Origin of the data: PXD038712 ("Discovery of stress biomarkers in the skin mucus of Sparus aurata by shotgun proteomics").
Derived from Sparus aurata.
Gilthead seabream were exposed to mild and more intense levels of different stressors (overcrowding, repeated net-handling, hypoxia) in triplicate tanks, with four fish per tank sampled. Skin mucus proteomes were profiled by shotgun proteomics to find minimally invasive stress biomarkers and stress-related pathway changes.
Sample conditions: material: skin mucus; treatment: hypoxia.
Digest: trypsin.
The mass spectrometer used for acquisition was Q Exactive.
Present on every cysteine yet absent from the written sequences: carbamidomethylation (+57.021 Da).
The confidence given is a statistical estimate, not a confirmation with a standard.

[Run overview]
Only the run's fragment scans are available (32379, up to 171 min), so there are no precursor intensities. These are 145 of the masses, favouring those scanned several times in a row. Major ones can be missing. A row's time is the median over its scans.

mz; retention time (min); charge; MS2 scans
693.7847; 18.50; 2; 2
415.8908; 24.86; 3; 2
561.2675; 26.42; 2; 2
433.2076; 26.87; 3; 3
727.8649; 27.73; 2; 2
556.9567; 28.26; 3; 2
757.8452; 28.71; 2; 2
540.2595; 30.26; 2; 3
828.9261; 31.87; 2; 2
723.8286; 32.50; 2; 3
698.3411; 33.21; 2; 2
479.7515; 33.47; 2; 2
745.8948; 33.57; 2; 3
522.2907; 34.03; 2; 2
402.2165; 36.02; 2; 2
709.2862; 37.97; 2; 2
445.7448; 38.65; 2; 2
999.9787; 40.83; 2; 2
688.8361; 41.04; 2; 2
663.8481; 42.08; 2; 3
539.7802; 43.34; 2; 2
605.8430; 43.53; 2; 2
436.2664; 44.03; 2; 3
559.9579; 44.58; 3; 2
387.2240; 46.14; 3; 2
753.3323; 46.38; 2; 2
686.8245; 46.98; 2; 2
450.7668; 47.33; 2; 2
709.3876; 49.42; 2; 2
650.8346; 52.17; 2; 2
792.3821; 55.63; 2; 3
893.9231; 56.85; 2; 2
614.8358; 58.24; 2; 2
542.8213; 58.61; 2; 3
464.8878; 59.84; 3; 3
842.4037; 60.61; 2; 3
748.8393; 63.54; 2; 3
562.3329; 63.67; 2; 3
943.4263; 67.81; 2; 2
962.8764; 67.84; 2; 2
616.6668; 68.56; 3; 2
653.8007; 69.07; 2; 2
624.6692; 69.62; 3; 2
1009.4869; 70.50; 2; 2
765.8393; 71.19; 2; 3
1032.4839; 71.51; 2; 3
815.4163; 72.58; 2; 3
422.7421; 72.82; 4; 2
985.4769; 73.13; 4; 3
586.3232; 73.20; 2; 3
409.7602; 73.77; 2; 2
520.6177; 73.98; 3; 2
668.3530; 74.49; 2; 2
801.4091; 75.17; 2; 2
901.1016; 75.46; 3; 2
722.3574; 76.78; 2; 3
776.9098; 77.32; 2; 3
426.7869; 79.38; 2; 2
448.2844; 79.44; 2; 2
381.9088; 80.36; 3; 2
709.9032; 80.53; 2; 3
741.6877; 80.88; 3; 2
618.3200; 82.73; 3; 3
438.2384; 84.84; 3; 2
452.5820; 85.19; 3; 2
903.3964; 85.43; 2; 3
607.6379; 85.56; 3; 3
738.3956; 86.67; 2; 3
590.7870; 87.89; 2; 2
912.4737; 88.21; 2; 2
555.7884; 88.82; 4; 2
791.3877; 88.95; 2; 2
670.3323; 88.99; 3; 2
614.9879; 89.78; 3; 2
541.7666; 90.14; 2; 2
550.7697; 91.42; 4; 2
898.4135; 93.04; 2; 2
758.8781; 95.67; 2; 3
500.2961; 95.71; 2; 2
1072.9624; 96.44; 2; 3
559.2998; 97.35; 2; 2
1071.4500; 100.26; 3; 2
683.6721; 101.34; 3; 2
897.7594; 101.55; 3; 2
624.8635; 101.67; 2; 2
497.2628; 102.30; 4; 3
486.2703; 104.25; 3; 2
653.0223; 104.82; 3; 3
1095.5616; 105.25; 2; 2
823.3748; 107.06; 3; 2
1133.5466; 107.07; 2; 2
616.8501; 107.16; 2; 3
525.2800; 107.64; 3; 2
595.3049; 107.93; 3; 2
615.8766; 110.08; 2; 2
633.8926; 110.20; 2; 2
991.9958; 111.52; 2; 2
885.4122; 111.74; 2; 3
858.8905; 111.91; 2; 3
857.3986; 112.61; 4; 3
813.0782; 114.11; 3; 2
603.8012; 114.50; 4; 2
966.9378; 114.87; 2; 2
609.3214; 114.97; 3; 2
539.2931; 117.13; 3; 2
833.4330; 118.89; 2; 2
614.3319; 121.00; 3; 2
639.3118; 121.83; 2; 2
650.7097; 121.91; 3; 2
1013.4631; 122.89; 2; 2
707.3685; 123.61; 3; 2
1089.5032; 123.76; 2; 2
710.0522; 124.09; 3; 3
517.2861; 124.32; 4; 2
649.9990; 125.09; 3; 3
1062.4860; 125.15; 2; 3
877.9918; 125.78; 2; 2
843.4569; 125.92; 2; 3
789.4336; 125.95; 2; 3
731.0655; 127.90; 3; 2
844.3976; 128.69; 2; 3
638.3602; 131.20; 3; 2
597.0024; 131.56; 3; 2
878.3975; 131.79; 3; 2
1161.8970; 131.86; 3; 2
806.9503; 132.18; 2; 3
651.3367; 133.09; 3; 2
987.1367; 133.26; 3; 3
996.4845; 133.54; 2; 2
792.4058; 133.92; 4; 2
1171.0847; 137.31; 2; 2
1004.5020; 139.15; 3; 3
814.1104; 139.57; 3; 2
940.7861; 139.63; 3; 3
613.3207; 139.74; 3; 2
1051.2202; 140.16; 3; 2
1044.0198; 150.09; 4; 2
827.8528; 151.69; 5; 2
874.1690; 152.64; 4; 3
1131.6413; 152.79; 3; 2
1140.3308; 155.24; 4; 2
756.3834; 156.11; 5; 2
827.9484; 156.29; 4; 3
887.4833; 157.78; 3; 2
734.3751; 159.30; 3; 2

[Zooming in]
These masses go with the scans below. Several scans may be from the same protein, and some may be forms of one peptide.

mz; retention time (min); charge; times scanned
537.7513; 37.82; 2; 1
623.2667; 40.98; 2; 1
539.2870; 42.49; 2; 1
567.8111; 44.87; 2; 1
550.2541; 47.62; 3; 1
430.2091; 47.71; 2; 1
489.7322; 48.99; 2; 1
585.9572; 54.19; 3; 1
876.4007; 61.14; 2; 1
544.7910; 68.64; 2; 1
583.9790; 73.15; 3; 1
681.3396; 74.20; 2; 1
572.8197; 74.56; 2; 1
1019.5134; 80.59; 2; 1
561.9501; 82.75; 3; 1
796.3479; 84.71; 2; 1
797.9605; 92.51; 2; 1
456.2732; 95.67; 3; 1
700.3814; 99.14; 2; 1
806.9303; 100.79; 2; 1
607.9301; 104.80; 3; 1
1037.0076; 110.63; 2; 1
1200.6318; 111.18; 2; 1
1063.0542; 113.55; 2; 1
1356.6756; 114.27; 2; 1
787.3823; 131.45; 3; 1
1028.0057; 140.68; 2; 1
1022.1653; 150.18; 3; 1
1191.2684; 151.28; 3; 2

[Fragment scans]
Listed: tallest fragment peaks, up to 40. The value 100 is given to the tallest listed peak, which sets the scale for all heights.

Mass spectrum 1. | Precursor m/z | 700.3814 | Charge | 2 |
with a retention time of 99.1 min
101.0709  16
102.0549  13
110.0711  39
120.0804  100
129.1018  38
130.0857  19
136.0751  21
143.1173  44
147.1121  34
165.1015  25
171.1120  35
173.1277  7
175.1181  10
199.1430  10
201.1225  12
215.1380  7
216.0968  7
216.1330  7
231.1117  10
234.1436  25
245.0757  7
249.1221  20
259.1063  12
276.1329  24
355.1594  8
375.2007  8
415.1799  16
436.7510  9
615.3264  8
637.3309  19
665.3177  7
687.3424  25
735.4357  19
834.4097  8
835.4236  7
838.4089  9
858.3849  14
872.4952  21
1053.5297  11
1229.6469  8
Annotation: 102.0549 [imm. E] | 110.0711 [imm. H] | 120.0804 [imm. F] | 129.1018 [y1-H2O] | 130.0857 [y1-NH3] | 143.1173 [a2] | 147.1121 [y1] | 171.1120 [b2] | 173.1277 [internal-LS-CO] | 201.1225 [internal-LS] | 216.1330 [y2-H2O] | 234.1436 [y2] | 245.0757 [internal-ED] | 415.1799 [b4] | 436.7510 [y8^2+] | 615.3264 [y11^2+] | 637.3309 [a6] | 665.3177 [b6] | 735.4357 [y7] | 835.4236 [b8] | 872.4952 [y8] | 1053.5297 [b10] | 1229.6469 [y11]
Call: AVEDIHGLFALSK
Match probability: 0.99
Source protein: Eukaryotic translation initiation factor 3 subunit A (EIF3A, A0A671XTV4)

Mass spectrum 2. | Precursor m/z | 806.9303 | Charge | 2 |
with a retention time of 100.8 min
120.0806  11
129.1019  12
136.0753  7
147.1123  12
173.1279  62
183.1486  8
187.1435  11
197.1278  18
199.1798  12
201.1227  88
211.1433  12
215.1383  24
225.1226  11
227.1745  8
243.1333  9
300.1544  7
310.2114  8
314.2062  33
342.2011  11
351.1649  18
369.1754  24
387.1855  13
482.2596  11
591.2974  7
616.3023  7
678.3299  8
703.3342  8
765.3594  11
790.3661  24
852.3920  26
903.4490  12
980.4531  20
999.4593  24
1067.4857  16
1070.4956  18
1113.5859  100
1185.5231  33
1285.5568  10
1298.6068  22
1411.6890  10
Annotation: 215.1383 [a2] | 225.1226 [b2-H2O] | 243.1333 [b2] | 300.1544 [b3] | 369.1754 [b4-H2O] | 387.1855 [b4] | 482.2596 [b5-H2O] | 616.3023 [y5] | 703.3342 [y6] | 790.3661 [y7] | 903.4490 [y8] | 1113.5859 [y10]
Call: ELGSIPLISSPSEQR
Match probability: 0.99
Source protein: Syntaxin-12 (STX12, A0A671W866)
Likely also present: TVILDAFSSSSEEVK [z=2] - 147.1123 [y1] | 201.1227 [b2] | 314.2062 [b3] | 591.2974 [y5] | 678.3299 [y6] | 765.3594 [y7] | 852.3920 [y8] | 999.4593 [y9] | 1070.4956 [y10] | 1185.5231 [y11] | 1298.6068 [y12] | 1411.6890 [y13]

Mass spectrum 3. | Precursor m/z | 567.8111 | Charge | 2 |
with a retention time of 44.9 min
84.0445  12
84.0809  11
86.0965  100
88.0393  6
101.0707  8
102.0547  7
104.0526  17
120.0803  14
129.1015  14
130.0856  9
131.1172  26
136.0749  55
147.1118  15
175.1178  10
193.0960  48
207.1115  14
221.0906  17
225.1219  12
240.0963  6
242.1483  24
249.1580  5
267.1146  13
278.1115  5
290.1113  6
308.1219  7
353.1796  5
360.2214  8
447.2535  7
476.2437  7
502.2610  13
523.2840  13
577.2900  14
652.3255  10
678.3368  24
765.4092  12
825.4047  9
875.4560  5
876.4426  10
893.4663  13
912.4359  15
Annotation: 84.0445 [imm. E-H2O] | 84.0809 [imm. K-NH3] | 86.0965 [imm. L/I] | 101.0707 [imm. Q] | 102.0547 [imm. E] | 129.1015 [y1-H2O] | 130.0856 [y1-NH3] | 136.0749 [imm. Y] | 147.1118 [y1] | 225.1219 [b2-NH3] | 242.1483 [b2] | 278.1115 [internal-YN] | 353.1796 [b3-NH3] | 360.2214 [y3] | 502.2610 [y8-H2O^2+] | 523.2840 [y4] | 652.3255 [y5] | 765.4092 [y6] | 875.4560 [y7-H2O] | 876.4426 [y7-NH3] | 893.4663 [y7]
Call: IQQLEYNVK
Match probability: 0.99
Source protein: Signal transducer and activator of transcription (stat6, A0A671XTV0)
Likely also present: GYSFTTTAER [z=2] - 175.1178 [y1] | 221.0906 [b2] | 308.1219 [b3] | 476.2437 [y4] | 577.2900 [y5] | 678.3368 [y6] | 825.4047 [y7] | 912.4359 [y8]

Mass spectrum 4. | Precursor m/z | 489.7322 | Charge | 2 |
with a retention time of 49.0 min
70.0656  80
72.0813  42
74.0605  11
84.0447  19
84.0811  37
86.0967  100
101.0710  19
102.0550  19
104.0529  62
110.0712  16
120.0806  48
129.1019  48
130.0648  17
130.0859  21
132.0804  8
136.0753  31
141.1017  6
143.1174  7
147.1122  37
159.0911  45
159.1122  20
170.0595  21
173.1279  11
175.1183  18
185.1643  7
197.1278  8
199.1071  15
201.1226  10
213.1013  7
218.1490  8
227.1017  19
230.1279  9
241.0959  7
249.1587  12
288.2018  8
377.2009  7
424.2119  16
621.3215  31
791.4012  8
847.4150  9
Annotation: 70.0656 [imm. P] | 74.0605 [imm. T] | 84.0447 [imm. E-H2O] | 84.0811 [imm. K-NH3] | 102.0550 [imm. E] | 104.0529 [imm. M] | 120.0806 [imm. F] | 129.1019 [y1-H2O] | 130.0859 [y1-NH3] | 147.1122 [y1] | 377.2009 [y3] | 424.2119 [y7^2+] | 621.3215 [y5] | 847.4150 [y7]
Call: MPEPFTEK
Match probability: 0.99
Source protein: Poly [ADP-ribose] polymerase (LOC115581324, A0A671UDR1)

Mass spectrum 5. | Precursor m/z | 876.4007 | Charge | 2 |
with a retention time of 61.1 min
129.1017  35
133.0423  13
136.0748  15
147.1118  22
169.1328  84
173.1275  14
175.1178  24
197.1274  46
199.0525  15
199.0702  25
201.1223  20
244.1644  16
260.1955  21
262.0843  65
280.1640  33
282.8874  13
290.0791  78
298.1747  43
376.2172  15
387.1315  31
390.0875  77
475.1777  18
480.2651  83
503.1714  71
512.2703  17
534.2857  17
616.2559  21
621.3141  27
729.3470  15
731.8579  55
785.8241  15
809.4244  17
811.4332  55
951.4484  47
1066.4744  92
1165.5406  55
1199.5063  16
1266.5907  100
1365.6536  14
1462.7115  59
Annotation: 129.1017 [y1-H2O] | 133.0423 [a1] | 147.1118 [y1] | 169.1328 [internal-PV-CO] | 173.1275 [internal-VT-CO] | 197.1274 [internal-PV] | 201.1223 [internal-VT] | 262.0843 [a2] | 280.1640 [internal-PVT-H2O] | 290.0791 [b2] | 298.1747 [internal-PVT] | 376.2172 [y3] | 387.1315 [b3] | 512.2703 [internal-PVTVD] | 534.2857 [y5] | 621.3141 [y6] | 731.8579 [y14^2+] | 951.4484 [y9] | 1066.4744 [y10] | 1165.5406 [y11] | 1266.5907 [y12] | 1365.6536 [y13] | 1462.7115 [y14]
Call: CEPVTVDGSWSSAQTK
Match probability: 0.99
Source protein: Poly [ADP-ribose] polymerase (LOC115581324, A0A671UDR1)

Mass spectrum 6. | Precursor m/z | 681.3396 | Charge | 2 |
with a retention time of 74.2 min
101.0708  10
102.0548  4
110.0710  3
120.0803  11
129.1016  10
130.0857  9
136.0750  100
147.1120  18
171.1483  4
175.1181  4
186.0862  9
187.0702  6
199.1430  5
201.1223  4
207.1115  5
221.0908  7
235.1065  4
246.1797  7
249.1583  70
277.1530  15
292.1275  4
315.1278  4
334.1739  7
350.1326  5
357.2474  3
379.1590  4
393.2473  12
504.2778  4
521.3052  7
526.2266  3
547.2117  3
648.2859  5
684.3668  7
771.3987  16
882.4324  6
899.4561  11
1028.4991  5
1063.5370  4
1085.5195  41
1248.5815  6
Annotation: 101.0708 [imm. Q] | 102.0548 [imm. E] | 120.0803 [imm. F] | 129.1016 [y1-H2O] | 130.0857 [y1-NH3] | 136.0750 [imm. Y] | 147.1120 [y1] | 187.0702 [internal-GE] | 221.0908 [internal-YG] | 246.1797 [y2] | 249.1583 [a2] | 277.1530 [b2] | 292.1275 [internal-YQ] | 315.1278 [internal-GEQ] | 334.1739 [b3] | 350.1326 [internal-YGE] | 379.1590 [internal-QSY] | 393.2473 [y3] | 504.2778 [y4-NH3] | 521.3052 [y4] | 526.2266 [internal-SYQF] | 684.3668 [y5] | 771.3987 [y6] | 882.4324 [y7-NH3] | 899.4561 [y7] | 1028.4991 [y8] | 1085.5195 [y9] | 1248.5815 [y10]
Call: LYGEQSYQFVK
Match probability: 0.99
Source protein: Serpin B6 (LOC115569722, A0A671Z2S3)

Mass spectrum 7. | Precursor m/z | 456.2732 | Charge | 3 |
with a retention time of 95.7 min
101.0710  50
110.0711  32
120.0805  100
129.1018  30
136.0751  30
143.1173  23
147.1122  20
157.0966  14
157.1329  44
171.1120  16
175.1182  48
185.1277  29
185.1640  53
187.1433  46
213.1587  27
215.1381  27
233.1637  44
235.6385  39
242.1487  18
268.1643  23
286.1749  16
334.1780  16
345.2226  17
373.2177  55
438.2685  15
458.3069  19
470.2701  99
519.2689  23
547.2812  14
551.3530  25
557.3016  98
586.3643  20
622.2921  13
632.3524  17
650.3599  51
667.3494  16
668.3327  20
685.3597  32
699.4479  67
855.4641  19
Annotation: 101.0710 [imm. Q] | 143.1173 [internal-LG-CO] | 157.1329 [a2] | 171.1120 [internal-LG] | 175.1182 [y1] | 185.1277 [b2] | 187.1433 [internal-TL-CO] | 215.1381 [internal-TL] | 235.6385 [y4^2+] | 242.1487 [internal-LQ] | 268.1643 [b3-H2O] | 286.1749 [b3] | 334.1780 [y6-H2O^2+] | 373.2177 [y3] | 470.2701 [y4] | 551.3530 [b6-H2O] | 557.3016 [y5] | 667.3494 [y6-H2O] | 668.3327 [y6-NH3] | 685.3597 [y6] | 855.4641 [y8]
Call: LATLLGLQSPPTR
Match probability: 0.99
Source protein: Eukaryotic translation initiation factor 3 subunit A (EIF3A, A0A671XTV4)

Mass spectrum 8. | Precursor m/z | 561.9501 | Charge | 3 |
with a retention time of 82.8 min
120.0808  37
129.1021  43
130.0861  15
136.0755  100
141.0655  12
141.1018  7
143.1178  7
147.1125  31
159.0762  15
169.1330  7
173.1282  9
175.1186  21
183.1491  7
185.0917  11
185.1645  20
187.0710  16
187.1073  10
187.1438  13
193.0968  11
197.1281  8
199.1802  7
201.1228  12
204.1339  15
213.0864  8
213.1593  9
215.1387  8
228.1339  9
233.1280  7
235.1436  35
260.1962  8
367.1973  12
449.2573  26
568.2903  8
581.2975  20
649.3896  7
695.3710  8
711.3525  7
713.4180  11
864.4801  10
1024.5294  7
Annotation: 129.1021 [y1-H2O] | 130.0861 [y1-NH3] | 136.0755 [imm. Y] | 141.0655 [internal-SA-H2O] | 147.1125 [y1] | 159.0762 [internal-SA] | 173.1282 [internal-SL-CO] | 187.1073 [y2-NH3] | 201.1228 [internal-SL] | 204.1339 [y2] | 235.1436 [a2] | 367.1973 [y3] | 581.2975 [y11^2+] | 695.3710 [y7] | 711.3525 [y13^2+] | 1024.5294 [y10]
Call: VYPYHESLGSALYGK
Match probability: 0.99
Source protein: Poly [ADP-ribose] polymerase (LOC115581324, A0A671UDR1)

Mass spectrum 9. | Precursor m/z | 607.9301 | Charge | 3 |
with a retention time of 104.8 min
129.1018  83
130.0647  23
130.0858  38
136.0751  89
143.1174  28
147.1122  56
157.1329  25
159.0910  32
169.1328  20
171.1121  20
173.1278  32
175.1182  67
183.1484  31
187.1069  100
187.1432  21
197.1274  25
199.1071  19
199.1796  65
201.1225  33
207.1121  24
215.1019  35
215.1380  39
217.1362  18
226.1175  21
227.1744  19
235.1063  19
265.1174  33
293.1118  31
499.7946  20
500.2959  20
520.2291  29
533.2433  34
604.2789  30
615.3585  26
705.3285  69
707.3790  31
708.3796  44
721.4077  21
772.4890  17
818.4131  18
Annotation: none
Call: no peptide assigned

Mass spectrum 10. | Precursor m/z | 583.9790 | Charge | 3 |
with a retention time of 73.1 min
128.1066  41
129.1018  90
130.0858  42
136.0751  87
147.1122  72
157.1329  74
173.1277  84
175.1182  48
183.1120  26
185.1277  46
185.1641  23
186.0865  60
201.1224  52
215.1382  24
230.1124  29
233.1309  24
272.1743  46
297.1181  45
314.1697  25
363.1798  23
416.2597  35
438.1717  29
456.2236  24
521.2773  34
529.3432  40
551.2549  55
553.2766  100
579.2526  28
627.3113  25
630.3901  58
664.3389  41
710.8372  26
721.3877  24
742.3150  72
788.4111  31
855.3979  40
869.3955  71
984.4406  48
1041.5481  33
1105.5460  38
Annotation: 175.1182 [y1] | 186.0865 [b2] | 416.2597 [y3] | 438.1717 [b4] | 529.3432 [y4] | 551.2549 [b5] | 630.3901 [y5] | 664.3389 [b6] | 788.4111 [b14^2+]
Call: ANHDIIVDNQTIQLR
Match probability: 0.99
Source protein: Poly [ADP-ribose] polymerase (LOC115581324, A0A671UDR1)

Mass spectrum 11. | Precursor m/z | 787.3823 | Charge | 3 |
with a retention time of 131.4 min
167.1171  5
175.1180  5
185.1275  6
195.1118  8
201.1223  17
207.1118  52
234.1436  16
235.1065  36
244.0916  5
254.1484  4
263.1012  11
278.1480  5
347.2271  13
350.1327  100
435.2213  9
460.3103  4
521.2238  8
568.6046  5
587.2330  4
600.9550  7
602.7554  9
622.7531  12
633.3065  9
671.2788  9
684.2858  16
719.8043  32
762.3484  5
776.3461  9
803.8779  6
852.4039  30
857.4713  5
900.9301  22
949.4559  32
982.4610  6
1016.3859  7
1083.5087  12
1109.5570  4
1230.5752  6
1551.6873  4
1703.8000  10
Annotation: 167.1171 [internal-PP-CO] | 185.1275 [internal-AI] | 195.1118 [internal-PP] | 201.1223 [internal-IS] | 207.1118 [a2] | 234.1436 [y2] | 235.1065 [b2] | 263.1012 [internal-FD] | 347.2271 [y3] | 350.1327 [b3] | 460.3103 [y4] | 803.8779 [y14^2+] | 852.4039 [y15^2+] | 857.4713 [y7] | 900.9301 [y16^2+] | 949.4559 [y17^2+] | 982.4610 [b9] | 1109.5570 [y9] | 1703.8000 [y15]
Call: SFDIPPPPMGPDHDYYAIISK
Match probability: 0.99
Source protein: Phosphoglycerate mutase (LOC115596456, A0A671YQM0)

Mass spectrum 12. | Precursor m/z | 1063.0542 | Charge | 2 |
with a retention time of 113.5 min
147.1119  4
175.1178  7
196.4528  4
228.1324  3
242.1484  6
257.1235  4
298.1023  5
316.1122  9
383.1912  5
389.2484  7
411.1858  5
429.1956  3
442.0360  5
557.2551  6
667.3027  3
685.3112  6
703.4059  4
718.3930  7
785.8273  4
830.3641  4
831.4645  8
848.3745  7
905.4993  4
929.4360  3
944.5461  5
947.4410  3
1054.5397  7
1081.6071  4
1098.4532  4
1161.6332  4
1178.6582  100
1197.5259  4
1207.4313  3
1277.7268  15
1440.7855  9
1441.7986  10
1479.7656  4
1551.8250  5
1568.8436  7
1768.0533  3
Annotation: 175.1178 [y1] | 242.1484 [internal-LQ] | 257.1235 [internal-QQ] | 298.1023 [b3-H2O] | 316.1122 [b3] | 411.1858 [b4-H2O] | 429.1956 [b4] | 557.2551 [b5] | 667.3027 [b6-H2O] | 685.3112 [b6] | 703.4059 [y6] | 830.3641 [b7-H2O] | 831.4645 [y7] | 848.3745 [b7] | 905.4993 [y15^2+] | 929.4360 [b8-H2O] | 944.5461 [y8] | 947.4410 [b8] | 1054.5397 [parent-NH3^2+] | 1081.6071 [y9] | 1161.6332 [y10-NH3] | 1178.6582 [y10] | 1277.7268 [y11] | 1440.7855 [y12] | 1441.7986 [y12 M+1] | 1551.8250 [y13-NH3] | 1568.8436 [y13]
Call: EADLQQYVPHLQSNTILR
Match probability: 0.99
Source protein: Eukaryotic translation initiation factor 3 subunit A (EIF3A, A0A671XTV4)

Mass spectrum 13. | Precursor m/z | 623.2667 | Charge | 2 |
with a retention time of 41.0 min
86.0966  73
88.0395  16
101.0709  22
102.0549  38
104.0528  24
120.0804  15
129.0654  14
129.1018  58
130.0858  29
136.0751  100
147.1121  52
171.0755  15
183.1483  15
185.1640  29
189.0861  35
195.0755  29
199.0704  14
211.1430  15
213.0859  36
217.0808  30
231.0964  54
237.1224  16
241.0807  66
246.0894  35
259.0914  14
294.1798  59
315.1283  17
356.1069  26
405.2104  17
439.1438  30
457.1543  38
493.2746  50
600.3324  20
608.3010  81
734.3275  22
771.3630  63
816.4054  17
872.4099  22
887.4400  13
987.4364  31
Annotation: 88.0395 [imm. D] | 101.0709 [imm. Q] | 102.0549 [a1] | 120.0804 [imm. F] | 129.1018 [y1-H2O] | 130.0858 [y1-NH3] | 136.0751 [imm. Y] | 147.1121 [y1] | 189.0861 [internal-DT-CO] | 199.0704 [internal-DT-H2O] | 217.0808 [internal-DT] | 231.0964 [a2] | 241.0807 [b2-H2O] | 259.0914 [b2] | 294.1798 [y2] | 315.1283 [internal-DAQ] | 356.1069 [b3-H2O] | 405.2104 [y3-NH3] | 457.1543 [b4-H2O] | 493.2746 [y4] | 608.3010 [y5] | 771.3630 [y6] | 872.4099 [y7] | 987.4364 [y8]
Call: EEDTYDAQFK
Match probability: 0.99
Source protein: Serpin B6 (LOC115569722, A0A671Z2S3)

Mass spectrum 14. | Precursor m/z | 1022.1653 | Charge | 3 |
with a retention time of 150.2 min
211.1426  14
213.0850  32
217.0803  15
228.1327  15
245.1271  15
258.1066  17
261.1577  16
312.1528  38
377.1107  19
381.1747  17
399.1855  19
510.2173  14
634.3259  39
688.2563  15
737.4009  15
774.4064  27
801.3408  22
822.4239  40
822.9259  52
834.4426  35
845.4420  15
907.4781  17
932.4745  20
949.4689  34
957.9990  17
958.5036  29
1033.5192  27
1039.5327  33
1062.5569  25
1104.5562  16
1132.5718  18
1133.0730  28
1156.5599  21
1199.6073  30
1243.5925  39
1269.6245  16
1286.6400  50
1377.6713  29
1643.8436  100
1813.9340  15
Annotation: 211.1426 [internal-LP] | 213.0850 [b2] | 217.0803 [internal-SE] | 245.1271 [internal-PF] | 261.1577 [internal-FI] | 312.1528 [b3] | 377.1107 [internal-SEC] | 381.1747 [b4-H2O] | 399.1855 [b4] | 510.2173 [b5-H2O] | 634.3259 [y5] | 688.2563 [b6] | 801.3408 [b7] | 822.4239 [y14^2+] | 822.9259 [y14^2+ M+1] | 834.4426 [y7] | 907.4781 [y16^2+] | 949.4689 [y8] | 957.9990 [y17^2+] | 958.5036 [y17^2+ M+1] | 1039.5327 [y18^2+] | 1062.5569 [y9] | 1132.5718 [y19^2+] | 1133.0730 [y19^2+ M+1] | 1199.6073 [y10] | 1269.6245 [y11-NH3] | 1286.6400 [y11] | 1643.8436 [y14] | 1813.9340 [y16]
Call: DPVSECLWYTGLPFISHLDSLPNFTR
Match probability: 0.99
Source protein: a variant or close relative of G1 to S phase transition 1, like (gspt1l, A0A671V5N6)

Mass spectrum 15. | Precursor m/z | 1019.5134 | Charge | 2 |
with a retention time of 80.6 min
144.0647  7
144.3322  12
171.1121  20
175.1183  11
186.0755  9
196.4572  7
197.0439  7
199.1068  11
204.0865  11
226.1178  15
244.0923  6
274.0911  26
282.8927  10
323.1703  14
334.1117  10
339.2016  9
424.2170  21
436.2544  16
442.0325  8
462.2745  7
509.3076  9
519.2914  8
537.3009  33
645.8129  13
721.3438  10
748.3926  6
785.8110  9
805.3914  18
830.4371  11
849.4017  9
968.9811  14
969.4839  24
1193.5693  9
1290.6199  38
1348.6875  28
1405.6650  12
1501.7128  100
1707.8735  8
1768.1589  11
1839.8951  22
Annotation: 171.1121 [a2] | 175.1183 [y1] | 199.1068 [b2] | 226.1178 [internal-PQ] | 323.1703 [internal-PPQ] | 339.2016 [internal-PQL] | 424.2170 [b4] | 436.2544 [internal-PPQL] | 509.3076 [a5] | 519.2914 [b5-H2O] | 537.3009 [b5] | 645.8129 [y10^2+] | 748.3926 [b7] | 805.3914 [y6] | 968.9811 [y16^2+] | 969.4839 [y16^2+ M+1] | 1193.5693 [y9] | 1290.6199 [y10] | 1501.7128 [y12] | 1839.8951 [y15]
Call: TPPQLPNPPQYPQYQNR
Match probability: 0.99
Source protein: Signal transducer and activator of transcription (stat6, A0A671XTV0)

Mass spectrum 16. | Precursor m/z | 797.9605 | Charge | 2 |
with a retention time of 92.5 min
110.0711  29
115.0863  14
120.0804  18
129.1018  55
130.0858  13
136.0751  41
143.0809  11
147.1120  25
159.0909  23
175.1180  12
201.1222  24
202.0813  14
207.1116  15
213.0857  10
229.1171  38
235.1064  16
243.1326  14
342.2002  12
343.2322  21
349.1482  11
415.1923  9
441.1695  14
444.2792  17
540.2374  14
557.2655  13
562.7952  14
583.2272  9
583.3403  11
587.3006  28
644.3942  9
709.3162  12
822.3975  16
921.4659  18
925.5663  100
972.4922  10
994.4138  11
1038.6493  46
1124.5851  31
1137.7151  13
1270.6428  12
Annotation: 115.0863 [a2] | 129.1018 [y1-H2O] | 130.0858 [y1-NH3] | 143.0809 [b2] | 147.1120 [y1] | 343.2322 [y3] | 415.1923 [internal-NSNV] | 441.1695 [b5-NH3] | 444.2792 [y4] | 540.2374 [b6-NH3] | 557.2655 [b6] | 583.3403 [internal-PLATVT] | 644.3942 [y6] | 925.5663 [y9] | 1038.6493 [y10] | 1137.7151 [y11]
Call: AANSNVLPLATVTPVK
Match probability: 0.99
Source protein: BMP2 inducible kinase (BMP2K, A0A671XHY5)

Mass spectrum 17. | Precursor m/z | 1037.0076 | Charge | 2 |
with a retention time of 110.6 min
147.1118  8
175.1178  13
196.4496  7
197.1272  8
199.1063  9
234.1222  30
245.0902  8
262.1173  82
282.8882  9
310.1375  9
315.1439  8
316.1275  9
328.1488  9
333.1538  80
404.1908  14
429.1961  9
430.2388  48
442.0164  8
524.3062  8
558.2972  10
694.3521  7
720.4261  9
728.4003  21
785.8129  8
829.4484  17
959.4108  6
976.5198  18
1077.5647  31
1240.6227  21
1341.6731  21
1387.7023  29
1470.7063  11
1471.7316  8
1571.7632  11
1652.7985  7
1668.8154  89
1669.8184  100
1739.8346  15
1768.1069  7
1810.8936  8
Annotation: none
Call: no peptide assigned

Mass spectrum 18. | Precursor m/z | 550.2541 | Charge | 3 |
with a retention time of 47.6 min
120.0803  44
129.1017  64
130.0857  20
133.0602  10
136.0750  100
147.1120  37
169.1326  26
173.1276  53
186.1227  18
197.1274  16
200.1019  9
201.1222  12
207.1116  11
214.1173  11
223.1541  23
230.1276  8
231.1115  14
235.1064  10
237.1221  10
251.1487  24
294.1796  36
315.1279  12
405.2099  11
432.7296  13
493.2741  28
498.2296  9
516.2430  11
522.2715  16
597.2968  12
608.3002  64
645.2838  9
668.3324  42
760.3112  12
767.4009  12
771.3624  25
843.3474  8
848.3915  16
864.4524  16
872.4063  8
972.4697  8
Against scan 13, the neutral mass is about 403.22 Da heavier. Recurring here: scan 13's y1, y2, y4, y5, y6 and y7.
Annotation: 120.0803 [imm. F] | 129.1017 [y1-H2O] | 130.0857 [y1-NH3] | 136.0750 [imm. Y] | 147.1120 [y1] | 200.1019 [internal-AQ] | 294.1796 [y2] | 315.1279 [internal-DAQ] | 405.2099 [y3-NH3] | 493.2741 [y4] | 516.2430 [b4-NH3] | 608.3002 [y5] | 645.2838 [b5-NH3] | 760.3112 [b6-NH3] | 771.3624 [y6] | 872.4063 [y7]
Call: QFKEEDTYDAQFK
Match probability: 0.99
Source protein: Serpin B6 (LOC115569722, A0A671Z2S3)

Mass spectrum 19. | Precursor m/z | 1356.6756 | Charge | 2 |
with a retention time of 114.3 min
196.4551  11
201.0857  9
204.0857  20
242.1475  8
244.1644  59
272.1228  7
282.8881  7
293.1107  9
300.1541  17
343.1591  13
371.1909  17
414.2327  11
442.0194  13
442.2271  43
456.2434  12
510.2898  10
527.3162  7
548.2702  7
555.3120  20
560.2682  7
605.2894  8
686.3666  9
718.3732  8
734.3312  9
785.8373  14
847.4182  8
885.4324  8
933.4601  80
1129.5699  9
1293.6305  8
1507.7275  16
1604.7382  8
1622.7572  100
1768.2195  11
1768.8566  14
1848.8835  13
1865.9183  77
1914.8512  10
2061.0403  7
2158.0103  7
Annotation: 201.0857 [b2] | 242.1475 [internal-VAA] | 244.1644 [y2] | 293.1107 [internal-YE] | 300.1541 [b3] | 371.1909 [b4] | 414.2327 [a5] | 442.2271 [b5] | 527.3162 [a6] | 555.3120 [b6] | 686.3666 [y6] | 718.3732 [b7] | 847.4182 [b8] | 933.4601 [y17^2+] | 1129.5699 [y10] | 1768.8566 [y16] | 1848.8835 [y17-NH3] | 1865.9183 [y17] | 2158.0103 [y19]
Call: AEVAAIYEPPQNATQNSLELVDDPK
Match probability: 0.90
Source protein: Nuclear protein localization protein 4 homolog (NPLOC4, A0A671XHQ0)

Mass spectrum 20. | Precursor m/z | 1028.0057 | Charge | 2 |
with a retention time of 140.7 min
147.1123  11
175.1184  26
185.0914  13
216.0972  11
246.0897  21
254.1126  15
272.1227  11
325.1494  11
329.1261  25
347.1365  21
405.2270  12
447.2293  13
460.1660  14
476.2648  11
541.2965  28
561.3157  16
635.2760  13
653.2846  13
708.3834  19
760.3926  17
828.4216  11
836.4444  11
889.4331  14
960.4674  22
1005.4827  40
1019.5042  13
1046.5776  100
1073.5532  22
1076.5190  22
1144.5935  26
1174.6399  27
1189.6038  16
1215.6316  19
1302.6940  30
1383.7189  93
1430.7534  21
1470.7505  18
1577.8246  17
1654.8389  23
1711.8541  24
Annotation: 175.1184 [y1] | 246.0897 [b2] | 329.1261 [b3-H2O] | 347.1365 [b3] | 405.2270 [y3] | 460.1660 [b4-H2O] | 561.3157 [y5] | 708.3834 [y6] | 836.4444 [y7] | 1046.5776 [y9] | 1174.6399 [y10] | 1302.6940 [y11] | 1430.7534 [y12] | 1577.8246 [y13]
Call: NMTMFQQQPLQFGVMVR
Match probability: 0.99
Source protein: Signal transducer and activator of transcription (stat6, A0A671XTV0)

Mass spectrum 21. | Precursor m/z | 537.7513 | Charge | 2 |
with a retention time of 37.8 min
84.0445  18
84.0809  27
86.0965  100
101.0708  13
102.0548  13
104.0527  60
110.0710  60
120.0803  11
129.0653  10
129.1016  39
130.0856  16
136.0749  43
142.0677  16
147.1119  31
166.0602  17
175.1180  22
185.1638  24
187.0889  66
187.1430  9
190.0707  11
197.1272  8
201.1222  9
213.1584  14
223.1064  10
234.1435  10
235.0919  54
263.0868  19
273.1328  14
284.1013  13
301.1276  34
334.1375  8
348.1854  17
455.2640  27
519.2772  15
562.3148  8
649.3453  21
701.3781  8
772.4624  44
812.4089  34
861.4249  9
Annotation: 84.0809 [imm. K-NH3] | 86.0965 [imm. L/I] | 104.0527 [imm. M] | 129.1016 [y1-H2O] | 130.0856 [y1-NH3] | 136.0749 [imm. Y] | 147.1119 [y1] | 234.1435 [y2] | 235.0919 [a2] | 263.0868 [b2] | 348.1854 [y3] | 562.3148 [y5] | 649.3453 [y6] | 812.4089 [y7]
Call: MMYSTLNSK
Match probability: 0.99
Source protein: Signal transducer and activator of transcription (stat6, A0A671XTV0)

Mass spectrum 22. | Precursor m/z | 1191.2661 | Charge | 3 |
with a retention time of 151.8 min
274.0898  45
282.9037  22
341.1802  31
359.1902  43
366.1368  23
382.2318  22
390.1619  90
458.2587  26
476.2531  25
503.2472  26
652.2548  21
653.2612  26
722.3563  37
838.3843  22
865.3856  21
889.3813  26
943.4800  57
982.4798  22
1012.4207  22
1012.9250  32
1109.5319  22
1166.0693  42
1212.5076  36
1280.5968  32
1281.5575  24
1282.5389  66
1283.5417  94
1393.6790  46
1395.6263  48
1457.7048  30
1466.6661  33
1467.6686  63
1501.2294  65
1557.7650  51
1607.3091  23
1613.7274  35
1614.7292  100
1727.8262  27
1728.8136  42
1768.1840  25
Annotation: 341.1802 [b4-H2O] | 359.1902 [b4] | 458.2587 [b5] | 943.4800 [y16^2+] | 1280.5968 [y22^2+] | 1393.6790 [y24^2+] | 1457.7048 [y25^2+] | 1501.2294 [y26^2+] | 1557.7650 [y27^2+] | 1607.3091 [y28^2+]
Call: VSTAVISQLLDDLSEDGVLNDLERESILEENR
Match probability: 0.60
Lower-ranked matches: something else (prob. 0.40)
Source protein: CARD domain-containing protein (A0A671UWN0), if the peptide is right

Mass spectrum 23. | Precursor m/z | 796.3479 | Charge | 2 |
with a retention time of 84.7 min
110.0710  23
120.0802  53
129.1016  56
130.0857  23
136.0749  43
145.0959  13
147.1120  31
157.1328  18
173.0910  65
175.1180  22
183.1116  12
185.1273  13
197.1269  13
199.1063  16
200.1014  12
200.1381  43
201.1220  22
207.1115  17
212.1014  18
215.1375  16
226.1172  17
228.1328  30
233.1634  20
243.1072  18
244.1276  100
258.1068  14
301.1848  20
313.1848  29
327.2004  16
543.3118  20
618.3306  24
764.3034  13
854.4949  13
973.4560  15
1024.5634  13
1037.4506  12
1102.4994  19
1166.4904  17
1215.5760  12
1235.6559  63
Annotation: 120.0802 [imm. F] | 129.1016 [y1-H2O] | 130.0857 [y1-NH3] | 136.0749 [imm. Y] | 147.1120 [y1] | 233.1634 [a2] | 764.3034 [y7]
Call: FLQEFYSEDDNGK
Match probability: 0.60
Lower-ranked matches: something else (prob. 0.40)
Source protein: DNA replication licensing factor MCM7 (MCM7, A0A671XX92), if the peptide is right

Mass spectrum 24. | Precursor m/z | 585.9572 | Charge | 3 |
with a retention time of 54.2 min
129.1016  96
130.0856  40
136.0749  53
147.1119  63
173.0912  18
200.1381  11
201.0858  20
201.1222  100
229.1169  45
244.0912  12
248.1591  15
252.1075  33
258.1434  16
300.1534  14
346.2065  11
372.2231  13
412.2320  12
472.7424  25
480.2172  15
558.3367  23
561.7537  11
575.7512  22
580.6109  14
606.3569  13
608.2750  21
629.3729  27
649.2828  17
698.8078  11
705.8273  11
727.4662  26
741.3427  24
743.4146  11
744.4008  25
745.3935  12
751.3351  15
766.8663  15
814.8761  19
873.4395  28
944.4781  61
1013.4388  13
Annotation: 129.1016 [y1-H2O] | 130.0856 [y1-NH3] | 136.0749 [imm. Y] | 147.1119 [y1] | 252.1075 [b2] | 258.1434 [y2-NH3] | 346.2065 [y3] | 480.2172 [b4] | 575.7512 [b9^2+] | 606.3569 [y5] | 608.2750 [b5] | 649.2828 [b10^2+] | 705.8273 [b11^2+] | 741.3427 [b12^2+] | 743.4146 [y6] | 1013.4388 [b8]
Call: HNLDQYNQHFLAQK
Match probability: 0.99
Source protein: Signal transducer and activator of transcription (stat6, A0A671XTV0)
Likely also present: DLAEDAPWKK [z=2] - 229.1169 [b2] | 300.1534 [b3] | 558.3367 [y4] | 629.3729 [y5] | 744.4008 [y6] | 873.4395 [y7] | 944.4781 [y8]

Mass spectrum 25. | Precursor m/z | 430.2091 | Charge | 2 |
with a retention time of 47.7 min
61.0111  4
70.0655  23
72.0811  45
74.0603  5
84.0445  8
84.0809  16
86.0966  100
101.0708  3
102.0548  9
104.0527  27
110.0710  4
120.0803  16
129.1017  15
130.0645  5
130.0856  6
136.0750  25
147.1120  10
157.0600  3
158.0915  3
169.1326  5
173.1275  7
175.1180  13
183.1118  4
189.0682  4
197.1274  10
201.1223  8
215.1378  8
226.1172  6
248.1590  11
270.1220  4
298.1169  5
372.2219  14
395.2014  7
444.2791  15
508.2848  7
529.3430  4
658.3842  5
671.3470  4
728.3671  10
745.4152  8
Annotation: 86.0966 [imm. L/I] | 104.0527 [imm. M] | 136.0750 [imm. Y] | 158.0915 [y1-NH3] | 175.1180 [y1] | 189.0682 [b2] | 395.2014 [y3] | 508.2848 [y4] | 671.3470 [y5] | 728.3671 [y6]
Call: MGYLYGR
Match probability: 0.99
Source protein: Nuclear protein localization protein 4 homolog (NPLOC4, A0A671XHQ0)

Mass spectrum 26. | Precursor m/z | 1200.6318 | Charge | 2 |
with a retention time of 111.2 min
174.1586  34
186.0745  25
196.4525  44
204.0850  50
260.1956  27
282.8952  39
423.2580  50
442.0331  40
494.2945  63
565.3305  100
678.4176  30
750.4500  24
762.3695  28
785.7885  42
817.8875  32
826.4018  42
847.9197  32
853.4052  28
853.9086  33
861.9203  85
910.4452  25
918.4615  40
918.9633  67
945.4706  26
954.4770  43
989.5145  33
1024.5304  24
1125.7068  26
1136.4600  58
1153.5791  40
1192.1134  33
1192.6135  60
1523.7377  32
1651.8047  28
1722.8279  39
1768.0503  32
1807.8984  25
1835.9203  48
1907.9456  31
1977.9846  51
Annotation: 260.1956 [y2] | 423.2580 [y3] | 494.2945 [y4] | 565.3305 [y5] | 678.4176 [y6] | 762.3695 [b13^2+] | 817.8875 [b14-NH3^2+] | 826.4018 [b14^2+] | 853.4052 [b15-NH3^2+] | 853.9086 [b15-NH3^2+ M+1] | 861.9203 [b15^2+] | 918.4615 [b16^2+] | 918.9633 [b16^2+ M+1] | 945.4706 [b17-NH3^2+] | 1024.5304 [b9] | 1153.5791 [b10] | 1192.1134 [parent-NH3^2+] | 1192.6135 [parent-NH3^2+ M+1] | 1523.7377 [b13] | 1651.8047 [b14] | 1722.8279 [b15] | 1835.9203 [b16] | 1977.9846 [b18]
Call: PASILQEREEQNQQAIAAYLK
Match probability: 0.90
Source protein: Eukaryotic translation initiation factor 3 subunit A (EIF3A, A0A671XTV4)

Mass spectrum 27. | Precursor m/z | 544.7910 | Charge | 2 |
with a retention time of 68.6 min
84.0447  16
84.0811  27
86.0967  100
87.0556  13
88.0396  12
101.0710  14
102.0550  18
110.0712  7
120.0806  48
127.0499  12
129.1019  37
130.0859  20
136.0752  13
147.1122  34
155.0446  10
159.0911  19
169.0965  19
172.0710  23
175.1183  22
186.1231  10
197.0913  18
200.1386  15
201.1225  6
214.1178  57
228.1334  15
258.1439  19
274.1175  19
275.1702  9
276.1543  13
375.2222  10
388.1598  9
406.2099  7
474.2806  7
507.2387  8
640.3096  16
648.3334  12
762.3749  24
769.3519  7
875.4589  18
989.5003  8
Annotation: 84.0447 [imm. E-H2O] | 84.0811 [imm. K-NH3] | 86.0967 [imm. L/I] | 87.0556 [imm. N] | 102.0550 [imm. E] | 129.1019 [y1-H2O] | 130.0859 [y1-NH3] | 147.1122 [y1] | 159.0911 [imm. W] | 186.1231 [a2] | 197.0913 [b2-NH3] | 200.1386 [internal-NI-CO] | 214.1178 [b2] | 228.1334 [internal-NI] | 258.1439 [y2-H2O] | 274.1175 [internal-SW] | 276.1543 [y2] | 375.2222 [y3] | 388.1598 [internal-NSW] | 648.3334 [y5] | 762.3749 [y6] | 875.4589 [y7] | 989.5003 [y8]
Call: VNINSWVEK
Match probability: 0.99
Source protein: Serpin B6 (LOC115569722, A0A671Z2S3)

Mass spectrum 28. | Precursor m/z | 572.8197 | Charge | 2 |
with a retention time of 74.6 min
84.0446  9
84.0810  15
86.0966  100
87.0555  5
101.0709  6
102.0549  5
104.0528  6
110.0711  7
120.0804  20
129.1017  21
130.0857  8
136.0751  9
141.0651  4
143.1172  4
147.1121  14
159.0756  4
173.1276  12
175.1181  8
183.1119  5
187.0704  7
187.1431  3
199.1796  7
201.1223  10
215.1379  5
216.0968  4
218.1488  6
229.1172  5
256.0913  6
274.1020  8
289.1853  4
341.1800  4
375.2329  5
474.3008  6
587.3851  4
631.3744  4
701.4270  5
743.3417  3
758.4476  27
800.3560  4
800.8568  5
Annotation: 86.0966 [imm. L/I] | 87.0555 [imm. N] | 159.0756 [a2] | 173.1276 [internal-SI-CO] | 175.1181 [y1] | 183.1119 [internal-SI-H2O] | 187.0704 [b2] | 201.1223 [internal-SI] | 256.0913 [b3-H2O] | 274.1020 [b3] | 375.2329 [y3] | 474.3008 [y4] | 587.3851 [y5] | 701.4270 [y6] | 758.4476 [y7]
Call: ADSIGNLVTVR
Match probability: 0.99
Source protein: DNA replication licensing factor MCM7 (MCM7, A0A671XX92)

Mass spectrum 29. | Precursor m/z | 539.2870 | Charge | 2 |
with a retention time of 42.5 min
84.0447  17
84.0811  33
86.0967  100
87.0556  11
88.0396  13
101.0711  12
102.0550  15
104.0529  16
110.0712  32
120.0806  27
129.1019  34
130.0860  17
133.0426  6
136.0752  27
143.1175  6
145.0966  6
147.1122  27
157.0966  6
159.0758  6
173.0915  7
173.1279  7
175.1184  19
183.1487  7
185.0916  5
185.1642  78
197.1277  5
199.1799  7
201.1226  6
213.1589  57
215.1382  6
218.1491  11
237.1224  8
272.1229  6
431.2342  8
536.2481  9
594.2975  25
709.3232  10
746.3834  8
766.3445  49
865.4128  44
Annotation: 84.0447 [imm. Q-NH3] | 86.0967 [imm. L/I] | 88.0396 [imm. D] | 101.0711 [imm. Q] | 129.1019 [internal-VG-CO] | 136.0752 [imm. Y] | 157.0966 [internal-VG] | 175.1184 [y1] | 185.1642 [a2] | 213.1589 [b2] | 272.1229 [internal-VGD] | 431.2342 [y4] | 594.2975 [y5] | 709.3232 [y6] | 766.3445 [y7] | 865.4128 [y8]
Call: VLVGDYAQGR
Match probability: 0.99
Source protein: Poly [ADP-ribose] polymerase (LOC115581324, A0A671UDR1)

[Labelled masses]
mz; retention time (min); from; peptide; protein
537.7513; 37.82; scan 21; MMYSTLNSK; stat6
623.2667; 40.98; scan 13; EEDTYDAQFK; Serpin B6 (A0A671Z2S3)
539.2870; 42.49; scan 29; VLVGDYAQGR; Poly [ADP-ribose] polymerase (A0A671UDR1)
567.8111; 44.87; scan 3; IQQLEYNVK; stat6
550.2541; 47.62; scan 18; QFKEEDTYDAQFK; Serpin B6 (A0A671Z2S3)
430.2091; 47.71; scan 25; MGYLYGR; NPLOC4
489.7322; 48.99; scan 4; MPEPFTEK; Poly [ADP-ribose] polymerase (A0A671UDR1)
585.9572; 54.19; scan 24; HNLDQYNQHFLAQK; stat6
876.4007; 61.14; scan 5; CEPVTVDGSWSSAQTK; Poly [ADP-ribose] polymerase (A0A671UDR1)
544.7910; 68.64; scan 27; VNINSWVEK; Serpin B6 (A0A671Z2S3)
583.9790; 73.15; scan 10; ANHDIIVDNQTIQLR; Poly [ADP-ribose] polymerase (A0A671UDR1)
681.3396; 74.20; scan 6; LYGEQSYQFVK; Serpin B6 (A0A671Z2S3)
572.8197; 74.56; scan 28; ADSIGNLVTVR; MCM7
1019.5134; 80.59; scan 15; TPPQLPNPPQYPQYQNR; stat6
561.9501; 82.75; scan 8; VYPYHESLGSALYGK; Poly [ADP-ribose] polymerase (A0A671UDR1)
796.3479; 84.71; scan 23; FLQEFYSEDDNGK (uncertain); MCM7, if the peptide is right
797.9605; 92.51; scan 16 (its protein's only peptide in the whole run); AANSNVLPLATVTPVK; BMP2K (rests on one peptide)
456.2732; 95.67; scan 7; LATLLGLQSPPTR; EIF3A
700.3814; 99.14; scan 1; AVEDIHGLFALSK; EIF3A
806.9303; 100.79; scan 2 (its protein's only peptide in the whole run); ELGSIPLISSPSEQR; STX12 (rests on one peptide)
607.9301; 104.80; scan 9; no label; -
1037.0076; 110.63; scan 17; no label; -
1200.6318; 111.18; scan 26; PASILQEREEQNQQAIAAYLK; EIF3A
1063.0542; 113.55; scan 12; EADLQQYVPHLQSNTILR; EIF3A
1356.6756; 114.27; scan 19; AEVAAIYEPPQNATQNSLELVDDPK; NPLOC4
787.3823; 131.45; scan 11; SFDIPPPPMGPDHDYYAIISK; Phosphoglycerate mutase (A0A671YQM0)
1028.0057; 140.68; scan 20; NMTMFQQQPLQFGVMVR; stat6
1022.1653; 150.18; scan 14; DPVSECLWYTGLPFISHLDSLPNFTR; a variant or close relative of gspt1l
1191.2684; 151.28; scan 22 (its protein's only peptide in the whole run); VSTAVISQLLDDLSEDGVLNDLERESILEENR (uncertain); CARD domain-containing protein (A0A671UWN0), if the peptide is right (rests on one peptide)

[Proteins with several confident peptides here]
- Scans 1, 7, 12 and 26: 4 peptides of Eukaryotic translation initiation factor 3 subunit A (EIF3A, A0A671XTV4). These scans cover residues 252-264, 355-367, 421-438 and 539-559 of its 1231 residues.
- Scans 3, 15, 20, 21 and 24: 5 peptides of Signal transducer and activator of transcription (stat6, A0A671XTV0). These scans cover residues 92-108, 120-136, 200-208, 473-481 and 490-503 of its 759 residues.
- Scans 4, 5, 8, 10 and 29: 5 peptides of Poly [ADP-ribose] polymerase (LOC115581324, A0A671UDR1). These scans cover residues 6-21, 70-84, 270-284, 291-298 and 1796-1805 of its 1853 residues.
- Scans 6, 13, 18 and 27: 4 peptides of Serpin B6 (LOC115569722, A0A671Z2S3). These scans cover residues 156-166, 194-202 and 238-250 of its 446 residues.
- Scans 19 and 25: 2 peptides of Nuclear protein localization protein 4 homolog (NPLOC4, A0A671XHQ0). These scans cover residues 270-276 and 289-313 of its 629 residues.